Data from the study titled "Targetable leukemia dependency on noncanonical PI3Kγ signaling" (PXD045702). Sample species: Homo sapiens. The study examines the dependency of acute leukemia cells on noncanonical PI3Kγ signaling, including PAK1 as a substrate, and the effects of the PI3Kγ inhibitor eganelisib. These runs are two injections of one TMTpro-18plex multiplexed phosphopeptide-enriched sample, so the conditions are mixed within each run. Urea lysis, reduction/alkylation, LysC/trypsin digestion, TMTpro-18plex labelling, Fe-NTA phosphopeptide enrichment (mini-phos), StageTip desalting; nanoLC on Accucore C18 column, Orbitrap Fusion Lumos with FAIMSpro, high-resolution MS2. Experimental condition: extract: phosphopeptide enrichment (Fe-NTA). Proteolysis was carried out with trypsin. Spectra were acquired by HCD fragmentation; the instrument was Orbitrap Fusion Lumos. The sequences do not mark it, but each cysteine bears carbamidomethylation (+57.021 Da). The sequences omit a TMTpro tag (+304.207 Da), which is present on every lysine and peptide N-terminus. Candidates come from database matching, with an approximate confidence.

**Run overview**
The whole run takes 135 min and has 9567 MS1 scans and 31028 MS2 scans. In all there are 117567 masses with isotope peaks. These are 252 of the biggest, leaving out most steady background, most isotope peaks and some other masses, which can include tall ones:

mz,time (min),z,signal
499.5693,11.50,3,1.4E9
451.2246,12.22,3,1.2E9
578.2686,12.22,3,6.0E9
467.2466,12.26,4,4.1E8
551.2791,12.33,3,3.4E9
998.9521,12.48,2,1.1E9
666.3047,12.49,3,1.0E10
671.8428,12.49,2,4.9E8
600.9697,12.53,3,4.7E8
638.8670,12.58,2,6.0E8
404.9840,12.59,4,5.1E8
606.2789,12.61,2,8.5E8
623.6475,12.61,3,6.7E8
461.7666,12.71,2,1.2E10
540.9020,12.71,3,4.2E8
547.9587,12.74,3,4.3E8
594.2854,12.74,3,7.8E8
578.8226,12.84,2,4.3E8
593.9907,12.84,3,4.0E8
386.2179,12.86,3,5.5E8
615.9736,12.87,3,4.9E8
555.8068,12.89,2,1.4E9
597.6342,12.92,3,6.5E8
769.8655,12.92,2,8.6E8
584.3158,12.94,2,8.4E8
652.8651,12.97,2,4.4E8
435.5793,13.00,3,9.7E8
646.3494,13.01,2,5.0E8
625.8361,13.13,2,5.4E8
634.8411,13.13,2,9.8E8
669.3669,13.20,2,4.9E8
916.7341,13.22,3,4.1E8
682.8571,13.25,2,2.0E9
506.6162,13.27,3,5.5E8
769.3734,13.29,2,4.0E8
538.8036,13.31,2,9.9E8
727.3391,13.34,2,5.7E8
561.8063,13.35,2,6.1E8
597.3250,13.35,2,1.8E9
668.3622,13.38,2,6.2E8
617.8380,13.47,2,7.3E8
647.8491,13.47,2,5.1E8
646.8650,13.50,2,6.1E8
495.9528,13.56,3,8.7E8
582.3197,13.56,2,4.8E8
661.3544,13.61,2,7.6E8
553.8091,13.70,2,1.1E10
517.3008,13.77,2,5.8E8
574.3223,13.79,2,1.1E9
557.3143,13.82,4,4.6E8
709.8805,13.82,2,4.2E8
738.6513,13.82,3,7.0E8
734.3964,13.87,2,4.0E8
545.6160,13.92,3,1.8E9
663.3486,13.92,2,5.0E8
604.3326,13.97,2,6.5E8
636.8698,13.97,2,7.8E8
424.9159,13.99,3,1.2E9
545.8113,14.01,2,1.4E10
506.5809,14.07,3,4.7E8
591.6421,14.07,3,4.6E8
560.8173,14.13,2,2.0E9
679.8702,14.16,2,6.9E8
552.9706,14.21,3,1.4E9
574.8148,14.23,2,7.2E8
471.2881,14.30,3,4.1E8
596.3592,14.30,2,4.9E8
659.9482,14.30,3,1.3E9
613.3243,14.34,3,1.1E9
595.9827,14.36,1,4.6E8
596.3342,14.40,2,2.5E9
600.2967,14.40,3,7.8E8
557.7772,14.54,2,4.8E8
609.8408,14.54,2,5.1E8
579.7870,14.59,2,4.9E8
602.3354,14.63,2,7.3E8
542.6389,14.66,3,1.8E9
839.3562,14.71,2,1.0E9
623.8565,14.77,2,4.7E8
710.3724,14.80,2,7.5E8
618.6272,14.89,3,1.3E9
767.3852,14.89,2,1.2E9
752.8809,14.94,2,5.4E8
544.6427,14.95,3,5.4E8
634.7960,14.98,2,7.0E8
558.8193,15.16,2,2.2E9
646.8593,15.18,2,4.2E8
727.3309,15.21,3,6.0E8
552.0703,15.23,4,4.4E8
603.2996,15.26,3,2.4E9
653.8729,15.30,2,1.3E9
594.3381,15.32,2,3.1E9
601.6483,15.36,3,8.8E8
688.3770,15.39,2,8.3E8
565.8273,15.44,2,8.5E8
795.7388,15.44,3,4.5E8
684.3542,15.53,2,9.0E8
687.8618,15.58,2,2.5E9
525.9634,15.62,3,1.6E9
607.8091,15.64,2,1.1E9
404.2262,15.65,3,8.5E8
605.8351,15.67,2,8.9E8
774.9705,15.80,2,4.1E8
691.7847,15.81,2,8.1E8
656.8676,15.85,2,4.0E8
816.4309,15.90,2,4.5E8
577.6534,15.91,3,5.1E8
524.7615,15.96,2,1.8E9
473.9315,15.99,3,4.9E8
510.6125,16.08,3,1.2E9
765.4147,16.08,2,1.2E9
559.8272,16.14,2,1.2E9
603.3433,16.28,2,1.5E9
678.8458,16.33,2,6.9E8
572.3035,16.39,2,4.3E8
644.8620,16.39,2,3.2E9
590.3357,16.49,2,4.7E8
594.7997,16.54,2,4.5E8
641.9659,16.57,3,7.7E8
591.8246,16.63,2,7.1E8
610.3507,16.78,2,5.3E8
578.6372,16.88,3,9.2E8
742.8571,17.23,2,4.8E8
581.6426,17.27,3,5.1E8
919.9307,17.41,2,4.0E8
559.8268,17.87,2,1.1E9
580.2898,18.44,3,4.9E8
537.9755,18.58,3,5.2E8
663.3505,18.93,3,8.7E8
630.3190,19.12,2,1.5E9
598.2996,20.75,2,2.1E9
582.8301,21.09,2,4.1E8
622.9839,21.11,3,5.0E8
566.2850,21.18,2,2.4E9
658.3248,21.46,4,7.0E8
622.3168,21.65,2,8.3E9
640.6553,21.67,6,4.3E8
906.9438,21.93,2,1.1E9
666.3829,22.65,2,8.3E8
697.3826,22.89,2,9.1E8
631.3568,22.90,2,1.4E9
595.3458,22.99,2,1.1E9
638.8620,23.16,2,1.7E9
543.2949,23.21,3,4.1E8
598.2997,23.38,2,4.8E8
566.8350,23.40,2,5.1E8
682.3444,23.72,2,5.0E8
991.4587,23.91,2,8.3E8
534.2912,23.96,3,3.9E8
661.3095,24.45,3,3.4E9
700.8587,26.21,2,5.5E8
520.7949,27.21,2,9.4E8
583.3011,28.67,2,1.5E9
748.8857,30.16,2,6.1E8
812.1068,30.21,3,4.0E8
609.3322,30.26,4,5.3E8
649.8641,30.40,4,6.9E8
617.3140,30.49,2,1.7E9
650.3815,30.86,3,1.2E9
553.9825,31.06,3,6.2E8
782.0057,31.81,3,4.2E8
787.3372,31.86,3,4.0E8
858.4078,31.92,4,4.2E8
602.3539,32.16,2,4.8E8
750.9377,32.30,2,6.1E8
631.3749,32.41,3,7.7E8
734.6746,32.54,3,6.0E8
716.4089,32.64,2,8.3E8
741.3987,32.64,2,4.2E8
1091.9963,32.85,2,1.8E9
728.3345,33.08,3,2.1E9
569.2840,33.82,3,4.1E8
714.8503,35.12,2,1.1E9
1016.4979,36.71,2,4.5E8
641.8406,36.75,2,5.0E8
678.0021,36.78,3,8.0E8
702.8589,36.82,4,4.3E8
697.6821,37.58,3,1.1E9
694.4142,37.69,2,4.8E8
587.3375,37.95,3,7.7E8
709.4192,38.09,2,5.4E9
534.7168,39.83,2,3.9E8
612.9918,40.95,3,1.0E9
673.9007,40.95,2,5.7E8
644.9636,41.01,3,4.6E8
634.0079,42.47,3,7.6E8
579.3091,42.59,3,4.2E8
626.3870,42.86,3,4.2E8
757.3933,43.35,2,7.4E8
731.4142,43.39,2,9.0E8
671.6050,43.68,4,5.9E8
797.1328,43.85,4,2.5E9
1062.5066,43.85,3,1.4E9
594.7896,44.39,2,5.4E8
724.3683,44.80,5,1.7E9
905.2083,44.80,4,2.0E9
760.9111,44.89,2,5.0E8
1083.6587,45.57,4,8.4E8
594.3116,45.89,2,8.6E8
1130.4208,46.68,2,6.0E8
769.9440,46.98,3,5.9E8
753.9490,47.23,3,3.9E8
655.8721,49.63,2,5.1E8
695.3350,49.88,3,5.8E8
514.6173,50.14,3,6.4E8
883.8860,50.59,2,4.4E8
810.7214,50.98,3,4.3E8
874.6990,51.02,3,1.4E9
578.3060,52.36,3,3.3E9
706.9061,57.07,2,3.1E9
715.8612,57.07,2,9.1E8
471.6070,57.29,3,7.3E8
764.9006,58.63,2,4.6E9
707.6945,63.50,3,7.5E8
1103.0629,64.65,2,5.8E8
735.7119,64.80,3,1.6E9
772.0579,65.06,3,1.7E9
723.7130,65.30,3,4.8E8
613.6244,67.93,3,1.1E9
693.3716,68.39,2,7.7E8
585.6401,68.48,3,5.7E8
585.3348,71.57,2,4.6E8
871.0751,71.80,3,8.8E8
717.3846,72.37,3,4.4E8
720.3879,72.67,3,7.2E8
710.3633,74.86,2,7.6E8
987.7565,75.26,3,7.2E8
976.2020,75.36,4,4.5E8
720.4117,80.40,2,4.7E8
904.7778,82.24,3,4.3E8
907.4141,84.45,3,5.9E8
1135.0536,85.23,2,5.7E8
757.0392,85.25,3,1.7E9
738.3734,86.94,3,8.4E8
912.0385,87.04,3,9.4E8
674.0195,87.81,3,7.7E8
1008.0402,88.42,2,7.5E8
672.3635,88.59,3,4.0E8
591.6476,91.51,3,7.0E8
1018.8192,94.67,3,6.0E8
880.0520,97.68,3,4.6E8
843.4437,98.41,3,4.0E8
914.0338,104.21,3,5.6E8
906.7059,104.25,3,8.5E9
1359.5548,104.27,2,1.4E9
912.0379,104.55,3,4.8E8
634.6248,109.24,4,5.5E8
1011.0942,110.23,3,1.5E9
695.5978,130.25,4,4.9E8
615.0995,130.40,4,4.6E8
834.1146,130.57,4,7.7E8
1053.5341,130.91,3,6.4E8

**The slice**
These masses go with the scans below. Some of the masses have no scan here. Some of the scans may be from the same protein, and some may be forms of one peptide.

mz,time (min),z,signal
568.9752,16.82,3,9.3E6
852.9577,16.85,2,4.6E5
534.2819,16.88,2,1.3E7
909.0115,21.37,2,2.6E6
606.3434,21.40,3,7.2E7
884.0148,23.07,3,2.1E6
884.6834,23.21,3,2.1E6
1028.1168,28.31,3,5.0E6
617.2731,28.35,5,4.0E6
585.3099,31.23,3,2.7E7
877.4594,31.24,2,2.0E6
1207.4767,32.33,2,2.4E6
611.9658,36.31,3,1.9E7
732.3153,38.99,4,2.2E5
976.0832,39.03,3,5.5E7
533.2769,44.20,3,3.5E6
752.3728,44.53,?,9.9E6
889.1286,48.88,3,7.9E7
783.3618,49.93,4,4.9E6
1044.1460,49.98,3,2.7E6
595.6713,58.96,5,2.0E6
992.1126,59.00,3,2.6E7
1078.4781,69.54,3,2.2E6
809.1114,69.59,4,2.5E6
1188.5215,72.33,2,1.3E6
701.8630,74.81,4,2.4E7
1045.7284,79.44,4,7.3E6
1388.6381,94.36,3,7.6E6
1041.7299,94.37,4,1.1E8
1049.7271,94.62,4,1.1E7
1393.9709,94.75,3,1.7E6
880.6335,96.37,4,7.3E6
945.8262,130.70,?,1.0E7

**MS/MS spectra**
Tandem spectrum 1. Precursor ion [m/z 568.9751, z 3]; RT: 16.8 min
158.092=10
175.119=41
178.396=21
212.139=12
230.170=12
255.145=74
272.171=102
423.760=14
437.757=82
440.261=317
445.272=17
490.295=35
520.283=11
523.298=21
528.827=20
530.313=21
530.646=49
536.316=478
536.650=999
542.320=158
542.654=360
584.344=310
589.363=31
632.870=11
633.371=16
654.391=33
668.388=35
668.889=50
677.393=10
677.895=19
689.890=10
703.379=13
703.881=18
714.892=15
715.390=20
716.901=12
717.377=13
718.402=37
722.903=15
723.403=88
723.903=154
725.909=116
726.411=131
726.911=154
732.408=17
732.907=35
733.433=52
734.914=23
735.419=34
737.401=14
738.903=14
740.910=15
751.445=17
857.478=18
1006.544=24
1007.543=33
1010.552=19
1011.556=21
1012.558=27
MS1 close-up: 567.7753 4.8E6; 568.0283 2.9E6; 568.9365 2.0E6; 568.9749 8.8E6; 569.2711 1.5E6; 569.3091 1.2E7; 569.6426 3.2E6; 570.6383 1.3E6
Peptide: GGAVERPLT[+79.9663]PAPR
ID confidence: 0.99
Could also be: n/a
Source protein: Trinucleotide repeat-containing gene 18 protein (TNRC18, O15417)
Annotated peaks: [(158.09, "y1-NH3"), (175.12, "y1"), (255.15, "y2-NH3"), (272.17, "y2"), (437.76, "b6++"), (440.26, "y4"), (445.27, "y8-H3PO4++"), (490.30, "b3"), (523.30, "y5-H3PO4"), (536.32, "precursor-H3PO4+++"), (584.34, "b9-H3PO4++"), (589.36, "b4"), (632.87, "b10-H3PO4++"), (633.37, "b10-H3PO4++ isotope"), (668.39, "b11-H3PO4++"), (668.89, "b11-H3PO4++ isotope"), (717.38, "b11++"), (718.40, "b5"), (733.43, "y7-H3PO4"), (857.48, "b6-NH3")]

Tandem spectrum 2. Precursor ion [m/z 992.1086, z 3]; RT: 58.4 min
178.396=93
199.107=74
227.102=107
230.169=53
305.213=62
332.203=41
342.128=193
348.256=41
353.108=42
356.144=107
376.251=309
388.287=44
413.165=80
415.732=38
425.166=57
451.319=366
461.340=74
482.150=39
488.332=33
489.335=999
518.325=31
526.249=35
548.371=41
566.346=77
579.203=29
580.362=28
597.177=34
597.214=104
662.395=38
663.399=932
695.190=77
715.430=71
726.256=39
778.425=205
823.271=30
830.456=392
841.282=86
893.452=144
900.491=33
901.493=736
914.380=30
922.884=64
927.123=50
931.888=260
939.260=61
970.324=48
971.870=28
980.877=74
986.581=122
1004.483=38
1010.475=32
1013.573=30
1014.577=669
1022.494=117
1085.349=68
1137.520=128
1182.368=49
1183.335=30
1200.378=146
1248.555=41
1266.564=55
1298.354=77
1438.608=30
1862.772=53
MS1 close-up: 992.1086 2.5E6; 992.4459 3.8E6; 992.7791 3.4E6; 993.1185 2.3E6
Peptide: AIPEDAIPEES[+79.9663]GDEDEDDPDK
ID confidence: 0.99
Could also be: n/a
Source protein: Histone deacetylase 1 (HDAC1, Q13547)
Annotated peaks: [(199.11, "int(PE-CO)"), (227.10, "int(PE)"), (305.21, "whole tag"), (332.20, "y3++"), (342.13, "int(PED)"), (348.26, "a1"), (356.14, "int(PEE)"), (376.25, "b1"), (413.17, "int(PEDA)"), (451.32, "y1"), (461.34, "a2"), (489.34, "b2"), (526.25, "int(PEDAI)"), (566.35, "y2"), (663.40, "y3"), (695.19, "int(PEES[+79.9663]GD)"), (715.43, "b4"), (778.43, "y4"), (830.46, "b5"), (893.45, "y5"), (901.49, "b6"), (931.89, "y14-H3PO4++"), (971.87, "y14-H2O++"), (980.88, "y14++"), (986.58, "a7"), (1004.48, "y6-H2O"), (1014.58, "b7"), (1022.49, "y6"), (1137.52, "y7"), (1248.56, "y8-H2O"), (1266.56, "y8"), (1438.61, "y10"), (1862.77, "y14-H3PO4")]

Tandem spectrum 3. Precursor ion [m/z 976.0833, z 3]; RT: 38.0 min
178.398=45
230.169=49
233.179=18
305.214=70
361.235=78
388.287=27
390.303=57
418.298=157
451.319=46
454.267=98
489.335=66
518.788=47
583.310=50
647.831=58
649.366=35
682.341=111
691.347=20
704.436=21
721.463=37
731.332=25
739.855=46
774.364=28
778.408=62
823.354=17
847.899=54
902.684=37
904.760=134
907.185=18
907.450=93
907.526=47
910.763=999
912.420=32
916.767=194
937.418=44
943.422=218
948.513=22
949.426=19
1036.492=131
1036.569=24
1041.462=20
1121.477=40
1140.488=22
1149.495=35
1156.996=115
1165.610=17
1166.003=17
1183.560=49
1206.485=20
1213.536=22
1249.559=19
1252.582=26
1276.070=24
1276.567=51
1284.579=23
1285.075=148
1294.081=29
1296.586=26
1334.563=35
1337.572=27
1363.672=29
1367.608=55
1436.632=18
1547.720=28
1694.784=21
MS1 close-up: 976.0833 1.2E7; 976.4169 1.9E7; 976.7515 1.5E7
Peptide: IACEEEFS[+79.9663]DS[+79.9663]EEEGEGGRK
ID confidence: 0.99
Could also be: n/a
Source protein: Histone deacetylase 1 (HDAC1, Q13547)
Annotated peaks: [(305.21, "whole tag"), (361.24, "y4++"), (390.30, "a1"), (418.30, "b1"), (451.32, "y1"), (454.27, "y6++"), (489.34, "b2"), (518.79, "y7++"), (583.31, "y8++"), (647.83, "y9++"), (649.37, "b3"), (682.34, "y10-H3PO4++"), (704.44, "y4-NH3"), (721.46, "y4"), (731.33, "y10++"), (739.86, "y11-H3PO4++"), (778.41, "b4"), (823.35, "y12-H3PO4++"), (907.45, "b5"), (907.53, "y6"), (943.42, "precursor-H3PO4+++"), (1036.49, "b6"), (1036.57, "y7"), (1165.61, "y8"), (1183.56, "b7"), (1252.58, "b8-H3PO4"), (1363.67, "y10-H3PO4"), (1367.61, "b9-H3PO4")]

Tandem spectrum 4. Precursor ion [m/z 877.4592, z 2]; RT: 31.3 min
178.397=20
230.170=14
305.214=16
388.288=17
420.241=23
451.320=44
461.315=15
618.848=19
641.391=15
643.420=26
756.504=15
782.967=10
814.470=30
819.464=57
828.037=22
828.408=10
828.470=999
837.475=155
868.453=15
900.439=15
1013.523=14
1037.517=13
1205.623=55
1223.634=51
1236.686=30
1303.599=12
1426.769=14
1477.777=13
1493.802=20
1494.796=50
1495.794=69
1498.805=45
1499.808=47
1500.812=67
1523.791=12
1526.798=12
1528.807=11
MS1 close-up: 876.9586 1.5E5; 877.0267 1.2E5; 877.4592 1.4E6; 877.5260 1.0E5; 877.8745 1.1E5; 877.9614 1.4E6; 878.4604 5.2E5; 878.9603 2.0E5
Peptide: RIS[+79.9663]ICSSDK
ID confidence: 0.99
Could also be: n/a
Source protein: Histone deacetylase 1 (HDAC1, Q13547)
Annotated peaks: [(305.21, "whole tag"), (451.32, "y1"), (461.32, "b1"), (643.42, "b3-H3PO4"), (756.50, "b4-H3PO4"), (828.47, "precursor-H3PO4++"), (868.45, "precursor-H2O++"), (900.44, "y5"), (1013.52, "y6"), (1205.62, "b8-H3PO4"), (1303.60, "b8")]

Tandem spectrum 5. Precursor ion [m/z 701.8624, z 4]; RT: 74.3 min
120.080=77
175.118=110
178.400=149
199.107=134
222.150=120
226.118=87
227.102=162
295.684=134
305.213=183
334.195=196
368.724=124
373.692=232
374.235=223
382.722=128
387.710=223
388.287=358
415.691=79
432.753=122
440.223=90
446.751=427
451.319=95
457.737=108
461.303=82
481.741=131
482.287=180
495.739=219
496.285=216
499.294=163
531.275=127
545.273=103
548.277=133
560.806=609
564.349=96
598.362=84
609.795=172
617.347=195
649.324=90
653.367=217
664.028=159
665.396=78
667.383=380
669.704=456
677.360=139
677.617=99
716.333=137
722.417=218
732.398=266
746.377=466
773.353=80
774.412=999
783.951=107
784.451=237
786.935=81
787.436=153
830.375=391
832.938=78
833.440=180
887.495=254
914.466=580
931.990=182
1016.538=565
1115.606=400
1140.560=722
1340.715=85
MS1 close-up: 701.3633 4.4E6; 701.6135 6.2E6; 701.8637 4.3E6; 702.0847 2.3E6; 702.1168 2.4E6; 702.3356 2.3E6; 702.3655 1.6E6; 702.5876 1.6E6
Peptide: S[+79.9663]PFGGLGTMKPEPAPTSAGASR
ID confidence: 0.90
Could also be: n/a
Source protein: Trinucleotide repeat-containing gene 18 protein (TNRC18, O15417)
Annotated peaks: [(120.08, "immonium F"), (175.12, "y1"), (305.21, "whole tag"), (373.69, "y8++"), (457.74, "y10++"), (548.28, "y6"), (649.32, "y7"), (665.40, "int(TMK)"), (716.33, "b3"), (722.42, "int(GTMK)"), (732.40, "b5-H3PO4"), (746.38, "y8"), (773.35, "b4"), (783.95, "b10-H3PO4++"), (786.94, "y13++"), (787.44, "y13++ isotope"), (830.38, "b5"), (832.94, "b10++"), (914.47, "y10"), (1016.54, "y18++"), (1140.56, "y12")]

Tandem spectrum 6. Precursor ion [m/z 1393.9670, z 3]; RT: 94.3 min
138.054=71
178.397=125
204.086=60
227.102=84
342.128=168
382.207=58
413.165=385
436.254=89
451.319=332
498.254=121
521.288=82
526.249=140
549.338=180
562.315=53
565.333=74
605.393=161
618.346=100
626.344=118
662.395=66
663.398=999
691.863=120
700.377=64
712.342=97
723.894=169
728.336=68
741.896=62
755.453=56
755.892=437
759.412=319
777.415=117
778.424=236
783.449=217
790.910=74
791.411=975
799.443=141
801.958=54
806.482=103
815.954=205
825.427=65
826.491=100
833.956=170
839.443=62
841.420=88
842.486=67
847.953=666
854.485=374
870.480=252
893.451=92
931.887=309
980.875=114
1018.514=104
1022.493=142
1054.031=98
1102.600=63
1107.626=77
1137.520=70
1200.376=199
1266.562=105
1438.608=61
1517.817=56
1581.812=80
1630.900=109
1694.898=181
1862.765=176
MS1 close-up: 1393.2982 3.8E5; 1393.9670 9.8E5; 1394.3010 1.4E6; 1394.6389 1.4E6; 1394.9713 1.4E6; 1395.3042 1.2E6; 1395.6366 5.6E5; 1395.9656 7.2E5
Against scan 2, the neutral mass is about 1205.58 Da heavier. Shared peaks include that scan's y3, y4, y5, y6, y7, y8, y10 and y14++. Moved by the same mass: scan 2's b1 to 1581.81 (b12 here), b2 to 1694.90 (b13 here).
Peptide: MLPHAPGVQM[+15.9949]QAIPEDAIPEES[+79.9663]GDEDEDDPDK
ID confidence: 0.98
Could also be: n/a
Source protein: Histone deacetylase 1 (HDAC1, Q13547)
Annotated peaks: [(227.10, "int(PE)"), (342.13, "int(PED)"), (382.21, "int(PGVQ)"), (413.17, "int(PEDA)"), (436.25, "b1"), (451.32, "y1"), (526.25, "int(PEDAI)"), (549.34, "b2"), (618.35, "b9++"), (663.40, "y3"), (691.86, "b10++"), (755.45, "a4"), (755.89, "b11++"), (778.42, "y4"), (783.45, "b4"), (791.41, "b12++"), (826.49, "a5"), (839.44, "b13-NH3++"), (847.95, "b13++"), (854.49, "b5"), (893.45, "y5"), (931.89, "y14-H3PO4++"), (980.88, "y14++"), (1018.51, "b16++"), (1022.49, "y6"), (1054.03, "b17++"), (1107.63, "b8"), (1137.52, "y7"), (1266.56, "y8"), (1438.61, "y10"), (1517.82, "b12-CH4SO"), (1581.81, "b12"), (1630.90, "b13-CH4SO"), (1694.90, "b13"), (1862.77, "y14-H3PO4")]

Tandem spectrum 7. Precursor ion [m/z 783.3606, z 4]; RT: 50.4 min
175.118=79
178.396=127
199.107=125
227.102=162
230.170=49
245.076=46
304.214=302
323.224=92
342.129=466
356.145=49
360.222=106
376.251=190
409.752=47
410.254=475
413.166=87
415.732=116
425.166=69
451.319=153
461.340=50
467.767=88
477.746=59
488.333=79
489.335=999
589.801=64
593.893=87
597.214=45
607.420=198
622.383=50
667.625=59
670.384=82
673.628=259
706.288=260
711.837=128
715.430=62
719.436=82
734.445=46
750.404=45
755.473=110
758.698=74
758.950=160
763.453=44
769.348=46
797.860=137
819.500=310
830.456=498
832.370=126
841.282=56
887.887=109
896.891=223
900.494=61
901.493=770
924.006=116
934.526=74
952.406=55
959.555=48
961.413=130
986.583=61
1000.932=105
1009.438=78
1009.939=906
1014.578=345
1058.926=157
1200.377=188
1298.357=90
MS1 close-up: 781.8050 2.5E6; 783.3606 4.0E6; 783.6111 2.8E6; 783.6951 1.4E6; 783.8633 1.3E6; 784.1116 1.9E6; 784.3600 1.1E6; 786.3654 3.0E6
Relative to scan 2, the neutral mass is about 156.11 Da heavier. Recurring here: scan 2's b1, b2, b4, b5, b6 and b7. Shifted by that mass, divided by the ion's charge: that scan's y1 to 607.42 (y2 here), y3 to 819.50 (y4 here), y3++ to 410.25 (y4++ here), y4 to 934.53 (y5 here), y14++ to 1058.93 (y15++ here).
Peptide: AIPEDAIPEES[+79.9663]GDEDEDDPDKR
ID confidence: 0.99
Could also be: n/a
Source protein: Histone deacetylase 1 (HDAC1, Q13547)
Annotated peaks: [(175.12, "y1"), (199.11, "int(PE-CO)"), (227.10, "int(PE)"), (245.08, "int(ED)"), (304.21, "y2++"), (342.13, "int(PED)"), (356.15, "int(PEE)"), (376.25, "b1"), (410.25, "y4++"), (413.17, "int(PEDA)"), (461.34, "a2"), (467.77, "y5++"), (489.34, "b2"), (589.80, "y7++"), (607.42, "y2"), (706.29, "y15+++"), (711.84, "y9++"), (715.43, "b4"), (769.35, "y10++"), (797.86, "y11++"), (819.50, "y4"), (830.46, "b5"), (832.37, "y12-H3PO4++"), (896.89, "y13-H3PO4++"), (901.49, "b6"), (934.53, "y5"), (961.41, "y14-H3PO4++"), (986.58, "a7"), (1009.94, "y15-H3PO4++"), (1014.58, "b7"), (1058.93, "y15++")]

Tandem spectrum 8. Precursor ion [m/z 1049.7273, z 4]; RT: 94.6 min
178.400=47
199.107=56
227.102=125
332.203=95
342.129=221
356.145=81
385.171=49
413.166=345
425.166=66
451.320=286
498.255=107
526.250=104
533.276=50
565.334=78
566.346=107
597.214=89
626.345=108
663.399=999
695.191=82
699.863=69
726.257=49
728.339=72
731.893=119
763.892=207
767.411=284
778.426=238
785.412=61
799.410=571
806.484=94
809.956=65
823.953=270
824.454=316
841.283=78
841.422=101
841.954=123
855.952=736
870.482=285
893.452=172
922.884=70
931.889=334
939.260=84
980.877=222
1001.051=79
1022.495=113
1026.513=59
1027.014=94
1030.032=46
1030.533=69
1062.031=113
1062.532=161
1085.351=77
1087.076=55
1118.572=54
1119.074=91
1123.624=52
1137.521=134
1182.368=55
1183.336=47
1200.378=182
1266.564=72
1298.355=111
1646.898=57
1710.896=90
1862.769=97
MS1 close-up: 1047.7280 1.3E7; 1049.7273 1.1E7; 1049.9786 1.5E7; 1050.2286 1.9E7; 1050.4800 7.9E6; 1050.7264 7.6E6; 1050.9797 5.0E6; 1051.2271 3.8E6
Against scan 6, the neutral mass is about 16.00 Da heavier. Recurring here: scan 6's y1, y3, y4, y5, y6, y7, y8 and y14++. Moved by the same mass, divided by the ion's charge: scan 6's b2 to 565.33, b5 to 870.48, b8 to 1123.62, b9++ to 626.35, b10++ to 699.86.
Peptide: M[+15.9949]LPHAPGVQM[+15.9949]QAIPEDAIPEES[+79.9663]GDEDEDDPDK
ID confidence: 0.99
Could also be: n/a
Source protein: Histone deacetylase 1 (HDAC1, Q13547)
Annotated peaks: [(199.11, "int(PE-CO)"), (227.10, "int(PE)"), (332.20, "y3++"), (342.13, "int(PED)"), (356.15, "int(PEE)"), (413.17, "int(PEDA)"), (451.32, "y1"), (526.25, "int(PEDAI)"), (565.33, "b2"), (566.35, "y2"), (626.35, "b9++"), (663.40, "y3"), (695.19, "int(PEES[+79.9663]GD)"), (699.86, "b10++"), (763.89, "b11++"), (778.43, "y4"), (799.41, "b12++"), (806.48, "b5-CH4SO"), (855.95, "b13++"), (870.48, "b5"), (893.45, "y5"), (931.89, "y14-H3PO4++"), (980.88, "y14++"), (1022.50, "y6"), (1026.51, "b16++"), (1027.01, "b16++ isotope"), (1062.03, "b17++"), (1062.53, "b17++ isotope"), (1118.57, "b18++"), (1119.07, "b18++ isotope"), (1123.62, "b8"), (1137.52, "y7"), (1266.56, "y8"), (1646.90, "b13-CH4SO"), (1710.90, "b13"), (1862.77, "y14-H3PO4")]

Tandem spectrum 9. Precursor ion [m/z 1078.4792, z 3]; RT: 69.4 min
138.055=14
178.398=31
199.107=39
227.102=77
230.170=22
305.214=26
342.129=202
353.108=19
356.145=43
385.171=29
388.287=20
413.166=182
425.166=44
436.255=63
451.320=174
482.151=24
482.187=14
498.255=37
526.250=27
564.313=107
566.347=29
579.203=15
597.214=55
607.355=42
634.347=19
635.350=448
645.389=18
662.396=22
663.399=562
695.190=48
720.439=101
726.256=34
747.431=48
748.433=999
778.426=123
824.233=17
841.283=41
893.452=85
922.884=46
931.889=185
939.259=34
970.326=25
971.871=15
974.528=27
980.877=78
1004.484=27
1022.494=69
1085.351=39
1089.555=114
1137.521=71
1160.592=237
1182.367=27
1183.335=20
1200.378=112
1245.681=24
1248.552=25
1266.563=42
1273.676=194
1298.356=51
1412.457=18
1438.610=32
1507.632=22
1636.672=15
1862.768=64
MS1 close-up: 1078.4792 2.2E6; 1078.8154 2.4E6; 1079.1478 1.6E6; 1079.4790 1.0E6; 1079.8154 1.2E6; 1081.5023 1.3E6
Against scan 2, this peptide measures about 259.11 Da heavier. Recurring here: scan 2's y3, y4, y5, y6, y7, y8, y10 and y14++. Shifted by that mass: that scan's b1 to 635.35 (b3 here), b2 to 748.43 (b4 here), b4 to 974.53 (b6 here), b5 to 1089.56 (b7 here), b6 to 1160.59 (b8 here).
Peptide: MQAIPEDAIPEES[+79.9663]GDEDEDDPDK
ID confidence: 0.99
Could also be: n/a
Source protein: Histone deacetylase 1 (HDAC1, Q13547)
Annotated peaks: [(199.11, "int(PE-CO)"), (227.10, "int(PE)"), (305.21, "whole tag"), (342.13, "int(PED)"), (356.15, "int(PEE)"), (413.17, "int(PEDA)"), (436.26, "b1"), (451.32, "y1"), (526.25, "int(PEDAI)"), (564.31, "b2"), (566.35, "y2"), (607.36, "a3"), (635.35, "b3"), (645.39, "y3-H2O"), (663.40, "y3"), (695.19, "int(PEES[+79.9663]GD)"), (720.44, "a4"), (748.43, "b4"), (778.43, "y4"), (893.45, "y5"), (931.89, "y14-H3PO4++"), (971.87, "y14-H2O++"), (974.53, "b6"), (980.88, "y14++"), (1004.48, "y6-H2O"), (1022.49, "y6"), (1089.56, "b7"), (1137.52, "y7"), (1160.59, "b8"), (1245.68, "a9"), (1248.55, "y8-H2O"), (1266.56, "y8"), (1273.68, "b9"), (1438.61, "y10"), (1507.63, "y11-H3PO4"), (1636.67, "y12-H3PO4"), (1862.77, "y14-H3PO4")]

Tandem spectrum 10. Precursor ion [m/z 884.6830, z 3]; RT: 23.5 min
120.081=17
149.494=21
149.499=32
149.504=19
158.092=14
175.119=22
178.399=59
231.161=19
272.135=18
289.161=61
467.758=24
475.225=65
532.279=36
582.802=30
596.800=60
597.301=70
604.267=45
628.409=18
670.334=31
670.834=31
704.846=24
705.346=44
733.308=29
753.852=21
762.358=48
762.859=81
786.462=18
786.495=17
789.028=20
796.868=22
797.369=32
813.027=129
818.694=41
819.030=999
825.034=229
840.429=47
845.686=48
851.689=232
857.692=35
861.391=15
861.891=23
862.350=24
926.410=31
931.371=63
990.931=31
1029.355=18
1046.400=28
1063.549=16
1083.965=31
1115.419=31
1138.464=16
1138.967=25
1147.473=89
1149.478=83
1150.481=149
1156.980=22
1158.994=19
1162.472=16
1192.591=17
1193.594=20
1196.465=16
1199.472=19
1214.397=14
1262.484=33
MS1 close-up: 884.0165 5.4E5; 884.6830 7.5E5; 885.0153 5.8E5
Peptide: RIACEEEFS[+79.9663]DS[+79.9663]EEEGEGGR as its M+2 isotope
ID confidence: 0.99
Could also be: n/a
Source protein: Histone deacetylase 1 (HDAC1, Q13547)
Annotated peaks: [(120.08, "immonium F"), (158.09, "y1-NH3"), (175.12, "y1"), (231.16, "b1++"), (272.14, "y3-NH3"), (289.16, "y3"), (467.76, "b5++"), (475.23, "y5"), (532.28, "b6++"), (596.80, "b7++"), (597.30, "b7++ isotope"), (604.27, "y6"), (628.41, "b3-NH3"), (670.33, "b8++"), (670.83, "b8++ isotope"), (704.85, "b9-H3PO4++"), (705.35, "b9-H3PO4++ isotope"), (733.31, "y7"), (762.36, "b10-H3PO4++"), (762.86, "b10-H3PO4++ isotope"), (862.35, "y8"), (931.37, "y9-H3PO4"), (1029.36, "y9"), (1046.40, "y10-H3PO4"), (1063.55, "b6"), (1192.59, "b7"), (1193.59, "b7 isotope")]

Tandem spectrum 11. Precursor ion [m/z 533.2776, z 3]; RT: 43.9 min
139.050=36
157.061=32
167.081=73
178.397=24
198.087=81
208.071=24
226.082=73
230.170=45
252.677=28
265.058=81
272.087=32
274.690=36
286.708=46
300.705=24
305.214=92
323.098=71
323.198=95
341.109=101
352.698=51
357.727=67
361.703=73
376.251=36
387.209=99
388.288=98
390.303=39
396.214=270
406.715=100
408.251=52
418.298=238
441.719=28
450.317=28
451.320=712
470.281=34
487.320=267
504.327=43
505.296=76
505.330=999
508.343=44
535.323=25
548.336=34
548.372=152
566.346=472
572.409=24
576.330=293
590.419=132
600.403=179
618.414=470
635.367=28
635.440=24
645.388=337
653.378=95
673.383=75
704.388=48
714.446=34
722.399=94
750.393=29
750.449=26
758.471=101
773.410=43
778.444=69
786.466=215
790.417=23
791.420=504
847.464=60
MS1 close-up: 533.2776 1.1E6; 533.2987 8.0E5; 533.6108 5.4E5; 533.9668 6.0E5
Peptide: ISICS[+79.9663]SDK
ID confidence: 0.90
Could also be: ISICSS[+79.9663]DK (0.05)
Source protein: Histone deacetylase 1 (HDAC1, Q13547)
Annotated peaks (first sequence): [(305.21, "whole tag"), (361.70, "y4-H3PO4++"), (390.30, "a1"), (418.30, "b1"), (441.72, "y5-H3PO4++"), (451.32, "y1"), (487.32, "b2-H2O"), (505.33, "b2"), (548.34, "y2-H2O"), (566.35, "y2"), (590.42, "a3"), (600.40, "b3-H2O"), (618.41, "b3"), (635.37, "y3-H2O"), (653.38, "y3"), (722.40, "y4-H3PO4"), (750.45, "a4"), (778.44, "b4"), (847.46, "b5-H3PO4")]

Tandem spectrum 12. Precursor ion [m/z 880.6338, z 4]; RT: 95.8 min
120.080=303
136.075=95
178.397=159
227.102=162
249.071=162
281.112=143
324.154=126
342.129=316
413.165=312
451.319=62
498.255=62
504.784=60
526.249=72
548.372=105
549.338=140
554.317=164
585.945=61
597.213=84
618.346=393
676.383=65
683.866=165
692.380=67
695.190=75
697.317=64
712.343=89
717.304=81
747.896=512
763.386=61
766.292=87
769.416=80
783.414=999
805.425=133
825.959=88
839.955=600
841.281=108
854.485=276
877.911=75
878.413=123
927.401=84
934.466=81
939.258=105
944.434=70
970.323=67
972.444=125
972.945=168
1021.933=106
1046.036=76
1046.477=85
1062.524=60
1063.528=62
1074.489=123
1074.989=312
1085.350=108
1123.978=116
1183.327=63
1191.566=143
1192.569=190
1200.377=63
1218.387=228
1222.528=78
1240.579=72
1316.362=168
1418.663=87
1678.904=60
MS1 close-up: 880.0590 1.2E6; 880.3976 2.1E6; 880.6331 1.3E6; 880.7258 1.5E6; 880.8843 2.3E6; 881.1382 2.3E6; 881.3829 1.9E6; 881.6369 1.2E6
Compared with scan 6, this peptide measures about 660.37 Da lighter. Shared peaks include that scan's b2, b5 and b9++.
Peptide: MLPHAPGVQMQAIPEDAIPEES[+79.9663]GDEDEDD
ID confidence: 0.90
Could also be: n/a
Source protein: Histone deacetylase 1 (HDAC1, Q13547)
Annotated peaks: [(227.10, "int(PE)"), (249.07, "y2"), (342.13, "int(PED)"), (413.17, "int(PEDA)"), (504.78, "b7++"), (526.25, "int(PEDAI)"), (549.34, "b2"), (554.32, "b8++"), (618.35, "b9++"), (683.87, "b10++"), (695.19, "int(PEES[+79.9663]GD)"), (747.90, "b11++"), (783.41, "b12++"), (839.96, "b13++"), (854.49, "b5"), (1046.04, "b17++"), (1218.39, "y11-H3PO4"), (1316.36, "y11"), (1678.90, "b13")]

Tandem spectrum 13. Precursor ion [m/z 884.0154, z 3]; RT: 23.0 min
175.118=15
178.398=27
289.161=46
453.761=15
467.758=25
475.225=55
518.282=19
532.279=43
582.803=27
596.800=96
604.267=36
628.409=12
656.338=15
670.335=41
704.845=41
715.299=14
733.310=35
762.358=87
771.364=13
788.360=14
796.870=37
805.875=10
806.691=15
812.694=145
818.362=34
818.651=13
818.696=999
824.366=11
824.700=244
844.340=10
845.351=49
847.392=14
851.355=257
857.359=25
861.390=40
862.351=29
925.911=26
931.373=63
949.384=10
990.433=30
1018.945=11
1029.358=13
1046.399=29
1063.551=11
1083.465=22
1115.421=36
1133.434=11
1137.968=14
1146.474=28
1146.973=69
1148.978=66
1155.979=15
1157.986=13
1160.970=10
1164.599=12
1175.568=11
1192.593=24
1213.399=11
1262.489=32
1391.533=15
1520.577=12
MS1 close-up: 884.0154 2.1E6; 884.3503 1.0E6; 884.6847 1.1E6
Peptide: RIACEEEFS[+79.9663]DS[+79.9663]EEEGEGGR
ID confidence: 0.99
Could also be: n/a
Source protein: Histone deacetylase 1 (HDAC1, Q13547)
Annotated peaks: [(175.12, "y1"), (289.16, "y3"), (467.76, "b5++"), (475.23, "y5"), (532.28, "b6++"), (596.80, "b7++"), (604.27, "y6"), (628.41, "b3-NH3"), (670.34, "b8++"), (704.85, "b9-H3PO4++"), (715.30, "y7-H2O"), (733.31, "y7"), (762.36, "b10-H3PO4++"), (844.34, "y8-H2O"), (851.36, "precursor-H3PO4+++"), (862.35, "y8"), (931.37, "y9-H3PO4"), (1029.36, "y9"), (1046.40, "y10-H3PO4"), (1063.55, "b6"), (1160.97, "b17-H3PO4++"), (1164.60, "a7"), (1175.57, "b7-NH3"), (1192.59, "b7"), (1213.40, "y11-H3PO4")]

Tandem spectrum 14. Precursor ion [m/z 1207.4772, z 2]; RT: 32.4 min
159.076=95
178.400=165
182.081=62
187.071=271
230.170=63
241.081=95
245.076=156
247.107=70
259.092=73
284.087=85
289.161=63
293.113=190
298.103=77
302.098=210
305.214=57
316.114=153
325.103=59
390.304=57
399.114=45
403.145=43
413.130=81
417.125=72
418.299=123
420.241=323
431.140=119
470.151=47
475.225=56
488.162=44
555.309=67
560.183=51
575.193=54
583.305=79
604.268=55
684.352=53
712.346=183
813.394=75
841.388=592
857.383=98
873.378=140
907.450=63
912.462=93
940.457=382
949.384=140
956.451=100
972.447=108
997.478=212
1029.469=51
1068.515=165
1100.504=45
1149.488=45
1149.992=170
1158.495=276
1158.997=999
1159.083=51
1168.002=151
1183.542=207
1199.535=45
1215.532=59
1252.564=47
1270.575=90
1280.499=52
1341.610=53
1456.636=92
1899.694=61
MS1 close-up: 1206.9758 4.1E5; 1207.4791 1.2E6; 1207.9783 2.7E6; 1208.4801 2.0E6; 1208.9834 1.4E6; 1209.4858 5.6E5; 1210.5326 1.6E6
Against scan 13, the neutral mass is about 236.08 Da lighter. The peaks in common include that scan's y3, y5 and y6.
Peptide: IACEEEFS[+79.9663]DSEEEGEGGR
ID confidence: 0.85
Could also be: n/a
Source protein: Histone deacetylase 1 (HDAC1, Q13547)
Annotated peaks: [(289.16, "y3"), (305.21, "whole tag"), (390.30, "a1"), (418.30, "b1"), (475.23, "y5"), (604.27, "y6"), (907.45, "b5"), (949.38, "y9"), (1158.50, "precursor-H3PO4++"), (1280.50, "y12-H3PO4")]

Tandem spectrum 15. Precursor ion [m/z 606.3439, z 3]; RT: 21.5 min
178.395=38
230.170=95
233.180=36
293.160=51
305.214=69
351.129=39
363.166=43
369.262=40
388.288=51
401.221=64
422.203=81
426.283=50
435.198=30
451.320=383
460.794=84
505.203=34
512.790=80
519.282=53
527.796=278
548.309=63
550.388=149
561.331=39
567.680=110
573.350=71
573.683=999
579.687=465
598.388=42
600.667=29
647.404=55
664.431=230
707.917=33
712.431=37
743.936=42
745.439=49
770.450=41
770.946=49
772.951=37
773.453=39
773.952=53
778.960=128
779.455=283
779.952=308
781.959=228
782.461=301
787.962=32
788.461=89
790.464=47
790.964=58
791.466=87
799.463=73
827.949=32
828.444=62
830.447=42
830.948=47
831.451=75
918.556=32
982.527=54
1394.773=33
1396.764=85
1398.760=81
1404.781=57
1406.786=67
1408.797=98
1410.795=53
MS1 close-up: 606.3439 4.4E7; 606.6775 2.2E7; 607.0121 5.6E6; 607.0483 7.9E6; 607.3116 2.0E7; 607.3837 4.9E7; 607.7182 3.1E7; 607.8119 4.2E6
Peptide: KNS[+79.9663]SNFK
ID confidence: 0.98
Could also be: n/a
Source protein: Histone deacetylase 1 (HDAC1, Q13547)
Annotated peaks: [(305.21, "whole tag"), (369.26, "b1++"), (426.28, "b2++"), (451.32, "y1"), (460.79, "b3-H3PO4++"), (561.33, "b5-H3PO4++"), (573.68, "precursor-H3PO4+++"), (598.39, "y2"), (600.67, "precursor-NH3+++"), (712.43, "y3"), (799.46, "y4"), (982.53, "y6-H3PO4")]

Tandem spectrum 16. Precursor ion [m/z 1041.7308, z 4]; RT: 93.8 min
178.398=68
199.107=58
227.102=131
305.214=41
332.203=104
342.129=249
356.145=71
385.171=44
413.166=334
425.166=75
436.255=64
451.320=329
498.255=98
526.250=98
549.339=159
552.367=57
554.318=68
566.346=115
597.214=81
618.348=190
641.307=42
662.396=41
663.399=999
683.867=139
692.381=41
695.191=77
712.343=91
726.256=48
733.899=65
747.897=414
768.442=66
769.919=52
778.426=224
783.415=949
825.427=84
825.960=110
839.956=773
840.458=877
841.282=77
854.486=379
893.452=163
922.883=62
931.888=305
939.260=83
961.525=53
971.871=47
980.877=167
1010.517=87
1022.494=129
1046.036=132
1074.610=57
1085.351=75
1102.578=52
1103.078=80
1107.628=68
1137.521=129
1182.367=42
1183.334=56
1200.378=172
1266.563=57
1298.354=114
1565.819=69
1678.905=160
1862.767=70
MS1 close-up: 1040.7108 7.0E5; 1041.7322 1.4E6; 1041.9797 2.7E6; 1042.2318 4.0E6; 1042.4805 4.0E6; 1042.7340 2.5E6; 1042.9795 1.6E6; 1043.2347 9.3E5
Relative to scan 6, this peptide measures about 15.99 Da lighter. Recurring here: that scan's y1, y3, y4, y5, y6, y7, y8 and y14++. Moved by the same mass, divided by the ion's charge: scan 6's b10++ to 683.87, b11++ to 747.90, b12 to 1565.82, b12++ to 783.42, b13 to 1678.91.
Peptide: MLPHAPGVQMQAIPEDAIPEES[+79.9663]GDEDEDDPDK
ID confidence: 0.99
Could also be: n/a
Source protein: Histone deacetylase 1 (HDAC1, Q13547)
Annotated peaks: [(199.11, "int(PE-CO)"), (227.10, "int(PE)"), (305.21, "whole tag"), (332.20, "y3++"), (342.13, "int(PED)"), (356.15, "int(PEE)"), (413.17, "int(PEDA)"), (436.26, "b1"), (451.32, "y1"), (526.25, "int(PEDAI)"), (549.34, "b2"), (554.32, "b8++"), (566.35, "y2"), (618.35, "b9++"), (641.31, "int(PGVQMQ)"), (663.40, "y3"), (683.87, "b10++"), (695.19, "int(PEES[+79.9663]GD)"), (747.90, "b11++"), (778.43, "y4"), (783.42, "b12++"), (839.96, "b13++"), (840.46, "b13++ isotope"), (854.49, "b5"), (893.45, "y5"), (931.89, "y14-H3PO4++"), (971.87, "y14-H2O++"), (980.88, "y14++"), (1010.52, "b16++"), (1022.49, "y6"), (1046.04, "b17++"), (1102.58, "b18++"), (1103.08, "b18++ isotope"), (1107.63, "b8"), (1137.52, "y7"), (1266.56, "y8"), (1565.82, "b12"), (1678.91, "b13"), (1862.77, "y14-H3PO4")]

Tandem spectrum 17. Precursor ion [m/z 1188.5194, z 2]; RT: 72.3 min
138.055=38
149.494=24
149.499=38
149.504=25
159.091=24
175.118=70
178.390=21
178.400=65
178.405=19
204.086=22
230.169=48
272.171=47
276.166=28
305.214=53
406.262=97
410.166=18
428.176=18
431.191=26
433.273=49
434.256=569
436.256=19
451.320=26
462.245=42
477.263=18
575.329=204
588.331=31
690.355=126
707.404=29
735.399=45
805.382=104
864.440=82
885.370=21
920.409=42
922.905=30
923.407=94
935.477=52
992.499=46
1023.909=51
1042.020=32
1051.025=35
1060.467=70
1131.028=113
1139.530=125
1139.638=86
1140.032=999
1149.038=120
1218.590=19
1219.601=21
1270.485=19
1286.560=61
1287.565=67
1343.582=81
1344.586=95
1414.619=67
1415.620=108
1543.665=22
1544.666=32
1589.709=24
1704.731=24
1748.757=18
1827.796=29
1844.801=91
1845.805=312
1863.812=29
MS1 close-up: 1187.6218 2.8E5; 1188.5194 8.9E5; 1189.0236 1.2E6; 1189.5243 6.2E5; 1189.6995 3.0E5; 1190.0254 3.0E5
Peptide: EPGFEAGPEAS[+79.9663]DDDLWTR
ID confidence: 0.99
Could also be: n/a
Source protein: Trinucleotide repeat-containing gene 18 protein (TNRC18, O15417)
Annotated peaks: [(159.09, "immonium W"), (175.12, "y1"), (276.17, "y2"), (305.21, "whole tag"), (406.26, "a1"), (431.19, "int(PGFE)"), (434.26, "b1"), (462.25, "y3"), (575.33, "y4"), (588.33, "b3"), (690.36, "y5"), (707.40, "a4"), (735.40, "b4"), (805.38, "y6"), (864.44, "b5"), (920.41, "y7"), (922.91, "y17-H3PO4++"), (935.48, "b6"), (992.50, "b7"), (1060.47, "y9-H3PO4"), (1139.53, "precursor-H3PO4++"), (1218.59, "b9"), (1219.60, "b9 isotope"), (1286.56, "y11-H3PO4"), (1287.57, "y11-H3PO4 isotope"), (1343.58, "y12-H3PO4"), (1344.59, "y12-H3PO4 isotope"), (1414.62, "y13-H3PO4"), (1415.62, "y13-H3PO4 isotope"), (1543.67, "y14-H3PO4"), (1544.67, "y14-H3PO4 isotope"), (1844.80, "y17-H3PO4")]

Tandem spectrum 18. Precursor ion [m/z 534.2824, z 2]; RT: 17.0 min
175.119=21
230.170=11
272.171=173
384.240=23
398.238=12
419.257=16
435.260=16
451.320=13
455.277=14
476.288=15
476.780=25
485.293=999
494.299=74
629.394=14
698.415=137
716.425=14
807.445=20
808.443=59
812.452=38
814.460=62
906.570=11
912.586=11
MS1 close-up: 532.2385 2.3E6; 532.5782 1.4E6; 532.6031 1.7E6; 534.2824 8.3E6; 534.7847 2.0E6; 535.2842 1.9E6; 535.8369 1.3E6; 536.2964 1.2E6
Peptide: GGPLS[+79.9663]PR
ID confidence: 0.99
Could also be: n/a
Source protein: Trinucleotide repeat-containing gene 18 protein (TNRC18, O15417)
Annotated peaks: [(175.12, "y1"), (272.17, "y2"), (419.26, "b2"), (485.29, "precursor-H3PO4++"), (629.39, "b4"), (698.42, "b5-H3PO4")]

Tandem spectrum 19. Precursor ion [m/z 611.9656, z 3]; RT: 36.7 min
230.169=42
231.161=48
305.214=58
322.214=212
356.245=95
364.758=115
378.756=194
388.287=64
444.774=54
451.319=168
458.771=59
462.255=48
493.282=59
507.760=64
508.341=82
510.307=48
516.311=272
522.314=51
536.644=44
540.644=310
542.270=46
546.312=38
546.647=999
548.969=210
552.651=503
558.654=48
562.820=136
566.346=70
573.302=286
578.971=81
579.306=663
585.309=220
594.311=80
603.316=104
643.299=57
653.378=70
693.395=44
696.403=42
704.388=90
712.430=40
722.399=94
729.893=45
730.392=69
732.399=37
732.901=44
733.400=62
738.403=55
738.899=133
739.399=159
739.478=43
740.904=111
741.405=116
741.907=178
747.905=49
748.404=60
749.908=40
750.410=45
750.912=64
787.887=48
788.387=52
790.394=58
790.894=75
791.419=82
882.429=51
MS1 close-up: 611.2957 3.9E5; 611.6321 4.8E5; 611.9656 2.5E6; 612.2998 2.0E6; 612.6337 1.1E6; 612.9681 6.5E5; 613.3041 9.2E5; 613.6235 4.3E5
Relative to scan 11, this peptide measures about 236.06 Da heavier. Shared peaks include scan 11's y1, y2 and y3.
Peptide: RIS[+79.9663]ICS[+79.9663]SDK
ID confidence: 0.98
Could also be: n/a
Source protein: Histone deacetylase 1 (HDAC1, Q13547)
Annotated peaks: [(231.16, "b1++"), (305.21, "whole tag"), (322.21, "b3-H3PO4++"), (378.76, "b4-H3PO4++"), (451.32, "y1"), (458.77, "b5-H3PO4++"), (507.76, "b5++"), (542.27, "b6-H3PO4++"), (566.35, "y2"), (579.31, "precursor-H3PO4+++"), (643.30, "b8-H3PO4++"), (653.38, "y3"), (722.40, "y4-H3PO4"), (882.43, "y5-H3PO4")]

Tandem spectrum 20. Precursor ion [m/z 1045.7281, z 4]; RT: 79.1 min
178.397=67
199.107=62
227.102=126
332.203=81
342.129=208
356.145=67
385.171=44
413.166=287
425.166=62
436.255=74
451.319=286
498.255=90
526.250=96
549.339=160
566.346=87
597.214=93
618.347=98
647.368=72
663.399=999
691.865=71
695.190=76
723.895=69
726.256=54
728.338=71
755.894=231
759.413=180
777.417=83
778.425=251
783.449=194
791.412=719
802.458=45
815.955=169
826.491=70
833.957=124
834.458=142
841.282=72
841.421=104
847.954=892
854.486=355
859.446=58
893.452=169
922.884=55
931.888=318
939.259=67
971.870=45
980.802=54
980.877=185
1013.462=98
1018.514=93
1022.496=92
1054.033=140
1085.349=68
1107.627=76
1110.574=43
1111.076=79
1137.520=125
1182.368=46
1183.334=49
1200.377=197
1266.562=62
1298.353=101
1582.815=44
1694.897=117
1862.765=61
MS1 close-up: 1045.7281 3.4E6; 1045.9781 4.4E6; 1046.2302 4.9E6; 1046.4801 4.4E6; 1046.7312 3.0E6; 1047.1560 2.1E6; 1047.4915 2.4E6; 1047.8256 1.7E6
Same neutral mass as scan 6, in a different charge state, but 15 min earlier. The peaks in common include scan 6's y1, y3, y4, y5, y6, y7, y8 and y14++.
Peptide: MLPHAPGVQM[+15.9949]QAIPEDAIPEES[+79.9663]GDEDEDDPDK
ID confidence: 0.99
Could also be: n/a
Source protein: Histone deacetylase 1 (HDAC1, Q13547)
Annotated peaks: [(199.11, "int(PE-CO)"), (227.10, "int(PE)"), (332.20, "y3++"), (342.13, "int(PED)"), (356.15, "int(PEE)"), (413.17, "int(PEDA)"), (436.26, "b1"), (451.32, "y1"), (526.25, "int(PEDAI)"), (549.34, "b2"), (566.35, "y2"), (618.35, "b9++"), (663.40, "y3"), (691.87, "b10++"), (695.19, "int(PEES[+79.9663]GD)"), (755.89, "b11++"), (778.43, "y4"), (783.45, "b4"), (791.41, "b12++"), (826.49, "a5"), (847.95, "b13++"), (854.49, "b5"), (893.45, "y5"), (931.89, "y14-H3PO4++"), (971.87, "y14-H2O++"), (980.88, "y14++"), (1018.51, "b16++"), (1022.50, "y6"), (1054.03, "b17++"), (1107.63, "b8"), (1110.57, "b18++"), (1111.08, "b18++ isotope"), (1137.52, "y7"), (1266.56, "y8"), (1694.90, "b13"), (1862.77, "y14-H3PO4")]

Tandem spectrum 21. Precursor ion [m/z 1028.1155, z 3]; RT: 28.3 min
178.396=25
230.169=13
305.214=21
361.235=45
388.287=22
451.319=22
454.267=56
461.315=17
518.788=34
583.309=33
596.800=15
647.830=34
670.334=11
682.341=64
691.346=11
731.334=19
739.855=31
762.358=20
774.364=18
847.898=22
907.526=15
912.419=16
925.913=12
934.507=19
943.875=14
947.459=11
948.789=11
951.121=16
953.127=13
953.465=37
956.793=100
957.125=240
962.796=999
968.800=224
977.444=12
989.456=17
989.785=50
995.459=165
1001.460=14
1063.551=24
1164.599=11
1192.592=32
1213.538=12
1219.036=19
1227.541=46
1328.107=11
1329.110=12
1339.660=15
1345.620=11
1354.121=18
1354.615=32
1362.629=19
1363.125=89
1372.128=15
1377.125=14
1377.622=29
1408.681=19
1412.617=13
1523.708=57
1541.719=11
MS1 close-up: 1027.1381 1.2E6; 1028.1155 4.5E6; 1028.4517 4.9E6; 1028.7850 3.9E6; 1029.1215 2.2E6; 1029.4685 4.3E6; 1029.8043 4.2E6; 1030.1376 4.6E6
Relative to scan 3, the neutral mass is about 156.10 Da heavier. The peaks in common include that scan's y1, y4++, y6, y6++, y7++, y8++, y9++ and y10++. Moved by the same mass: scan 3's b4 to 934.51 (b5 here), b5 to 1063.55 (b6 here), b6 to 1192.59 (b7 here), b7 to 1339.66 (b8 here).
Peptide: RIACEEEFS[+79.9663]DS[+79.9663]EEEGEGGRK
ID confidence: 0.99
Could also be: n/a
Source protein: Histone deacetylase 1 (HDAC1, Q13547)
Annotated peaks: [(305.21, "whole tag"), (361.24, "y4++"), (451.32, "y1"), (454.27, "y6++"), (461.32, "b1"), (518.79, "y7++"), (583.31, "y8++"), (596.80, "b7++"), (647.83, "y9++"), (670.33, "b8++"), (682.34, "y10-H3PO4++"), (731.33, "y10++"), (739.86, "y11-H3PO4++"), (762.36, "b10-H3PO4++"), (907.53, "y6"), (934.51, "b5"), (995.46, "precursor-H3PO4+++"), (1063.55, "b6"), (1164.60, "a7"), (1192.59, "b7"), (1339.66, "b8"), (1408.68, "b9-H3PO4"), (1523.71, "b10-H3PO4")]

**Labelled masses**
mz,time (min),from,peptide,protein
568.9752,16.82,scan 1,GGAVERPLT[+79.9663]PAPR,TNRC18
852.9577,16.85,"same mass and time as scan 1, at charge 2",GGAVERPLT[+79.9663]PAPR,TNRC18
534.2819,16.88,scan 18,GGPLS[+79.9663]PR,TNRC18
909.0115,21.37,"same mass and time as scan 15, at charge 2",KNS[+79.9663]SNFK,HDAC1
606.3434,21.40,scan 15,KNS[+79.9663]SNFK,HDAC1
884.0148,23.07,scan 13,RIACEEEFS[+79.9663]DS[+79.9663]EEEGEGGR,HDAC1
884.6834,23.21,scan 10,RIACEEEFS[+79.9663]DS[+79.9663]EEEGEGGR as its M+2 isotope,HDAC1
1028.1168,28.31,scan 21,RIACEEEFS[+79.9663]DS[+79.9663]EEEGEGGRK,HDAC1
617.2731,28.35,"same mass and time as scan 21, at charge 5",RIACEEEFS[+79.9663]DS[+79.9663]EEEGEGGRK,HDAC1
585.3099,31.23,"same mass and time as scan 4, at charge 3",RIS[+79.9663]ICSSDK,HDAC1
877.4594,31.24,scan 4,RIS[+79.9663]ICSSDK,HDAC1
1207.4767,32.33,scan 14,IACEEEFS[+79.9663]DSEEEGEGGR,HDAC1
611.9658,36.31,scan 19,RIS[+79.9663]ICS[+79.9663]SDK,HDAC1
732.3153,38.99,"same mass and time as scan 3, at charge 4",IACEEEFS[+79.9663]DS[+79.9663]EEEGEGGRK,HDAC1
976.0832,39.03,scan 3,IACEEEFS[+79.9663]DS[+79.9663]EEEGEGGRK,HDAC1
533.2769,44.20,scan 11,ISICS[+79.9663]SDK (site uncertain),HDAC1
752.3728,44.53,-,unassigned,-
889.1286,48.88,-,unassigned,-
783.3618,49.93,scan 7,AIPEDAIPEES[+79.9663]GDEDEDDPDKR,HDAC1
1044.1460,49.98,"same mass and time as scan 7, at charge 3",AIPEDAIPEES[+79.9663]GDEDEDDPDKR,HDAC1
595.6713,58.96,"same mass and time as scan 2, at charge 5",AIPEDAIPEES[+79.9663]GDEDEDDPDK,HDAC1
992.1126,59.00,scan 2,AIPEDAIPEES[+79.9663]GDEDEDDPDK,HDAC1
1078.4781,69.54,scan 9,MQAIPEDAIPEES[+79.9663]GDEDEDDPDK,HDAC1
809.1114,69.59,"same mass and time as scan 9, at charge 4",MQAIPEDAIPEES[+79.9663]GDEDEDDPDK,HDAC1
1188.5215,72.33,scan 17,EPGFEAGPEAS[+79.9663]DDDLWTR,TNRC18
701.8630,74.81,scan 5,S[+79.9663]PFGGLGTMKPEPAPTSAGASR,TNRC18
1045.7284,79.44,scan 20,MLPHAPGVQM[+15.9949]QAIPEDAIPEES[+79.9663]GDEDEDDPDK,HDAC1
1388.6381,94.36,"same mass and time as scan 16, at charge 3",MLPHAPGVQMQAIPEDAIPEES[+79.9663]GDEDEDDPDK,HDAC1
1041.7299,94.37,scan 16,MLPHAPGVQMQAIPEDAIPEES[+79.9663]GDEDEDDPDK,HDAC1
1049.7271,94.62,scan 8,M[+15.9949]LPHAPGVQM[+15.9949]QAIPEDAIPEES[+79.9663]GDEDEDDPDK,HDAC1
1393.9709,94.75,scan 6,MLPHAPGVQM[+15.9949]QAIPEDAIPEES[+79.9663]GDEDEDDPDK,HDAC1
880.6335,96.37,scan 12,MLPHAPGVQMQAIPEDAIPEES[+79.9663]GDEDEDD,HDAC1
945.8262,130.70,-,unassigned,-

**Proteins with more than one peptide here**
- Scans 1, 5, 17 and 18: 4 peptides of Trinucleotide repeat-containing gene 18 protein (TNRC18, O15417). These scans cover residues 611-632, 1979-1996, 2029-2035 and 2138-2150 of its 2968 residues.
- Scans 2, 3, 4, 6, 7, 8, 9, 10, 11, 12, 13, 14, 15, 16, 19, 20 and 21: 12 peptides of Histone deacetylase 1 (HDAC1, Q13547). These scans cover residues 372-438 of its 482 residues.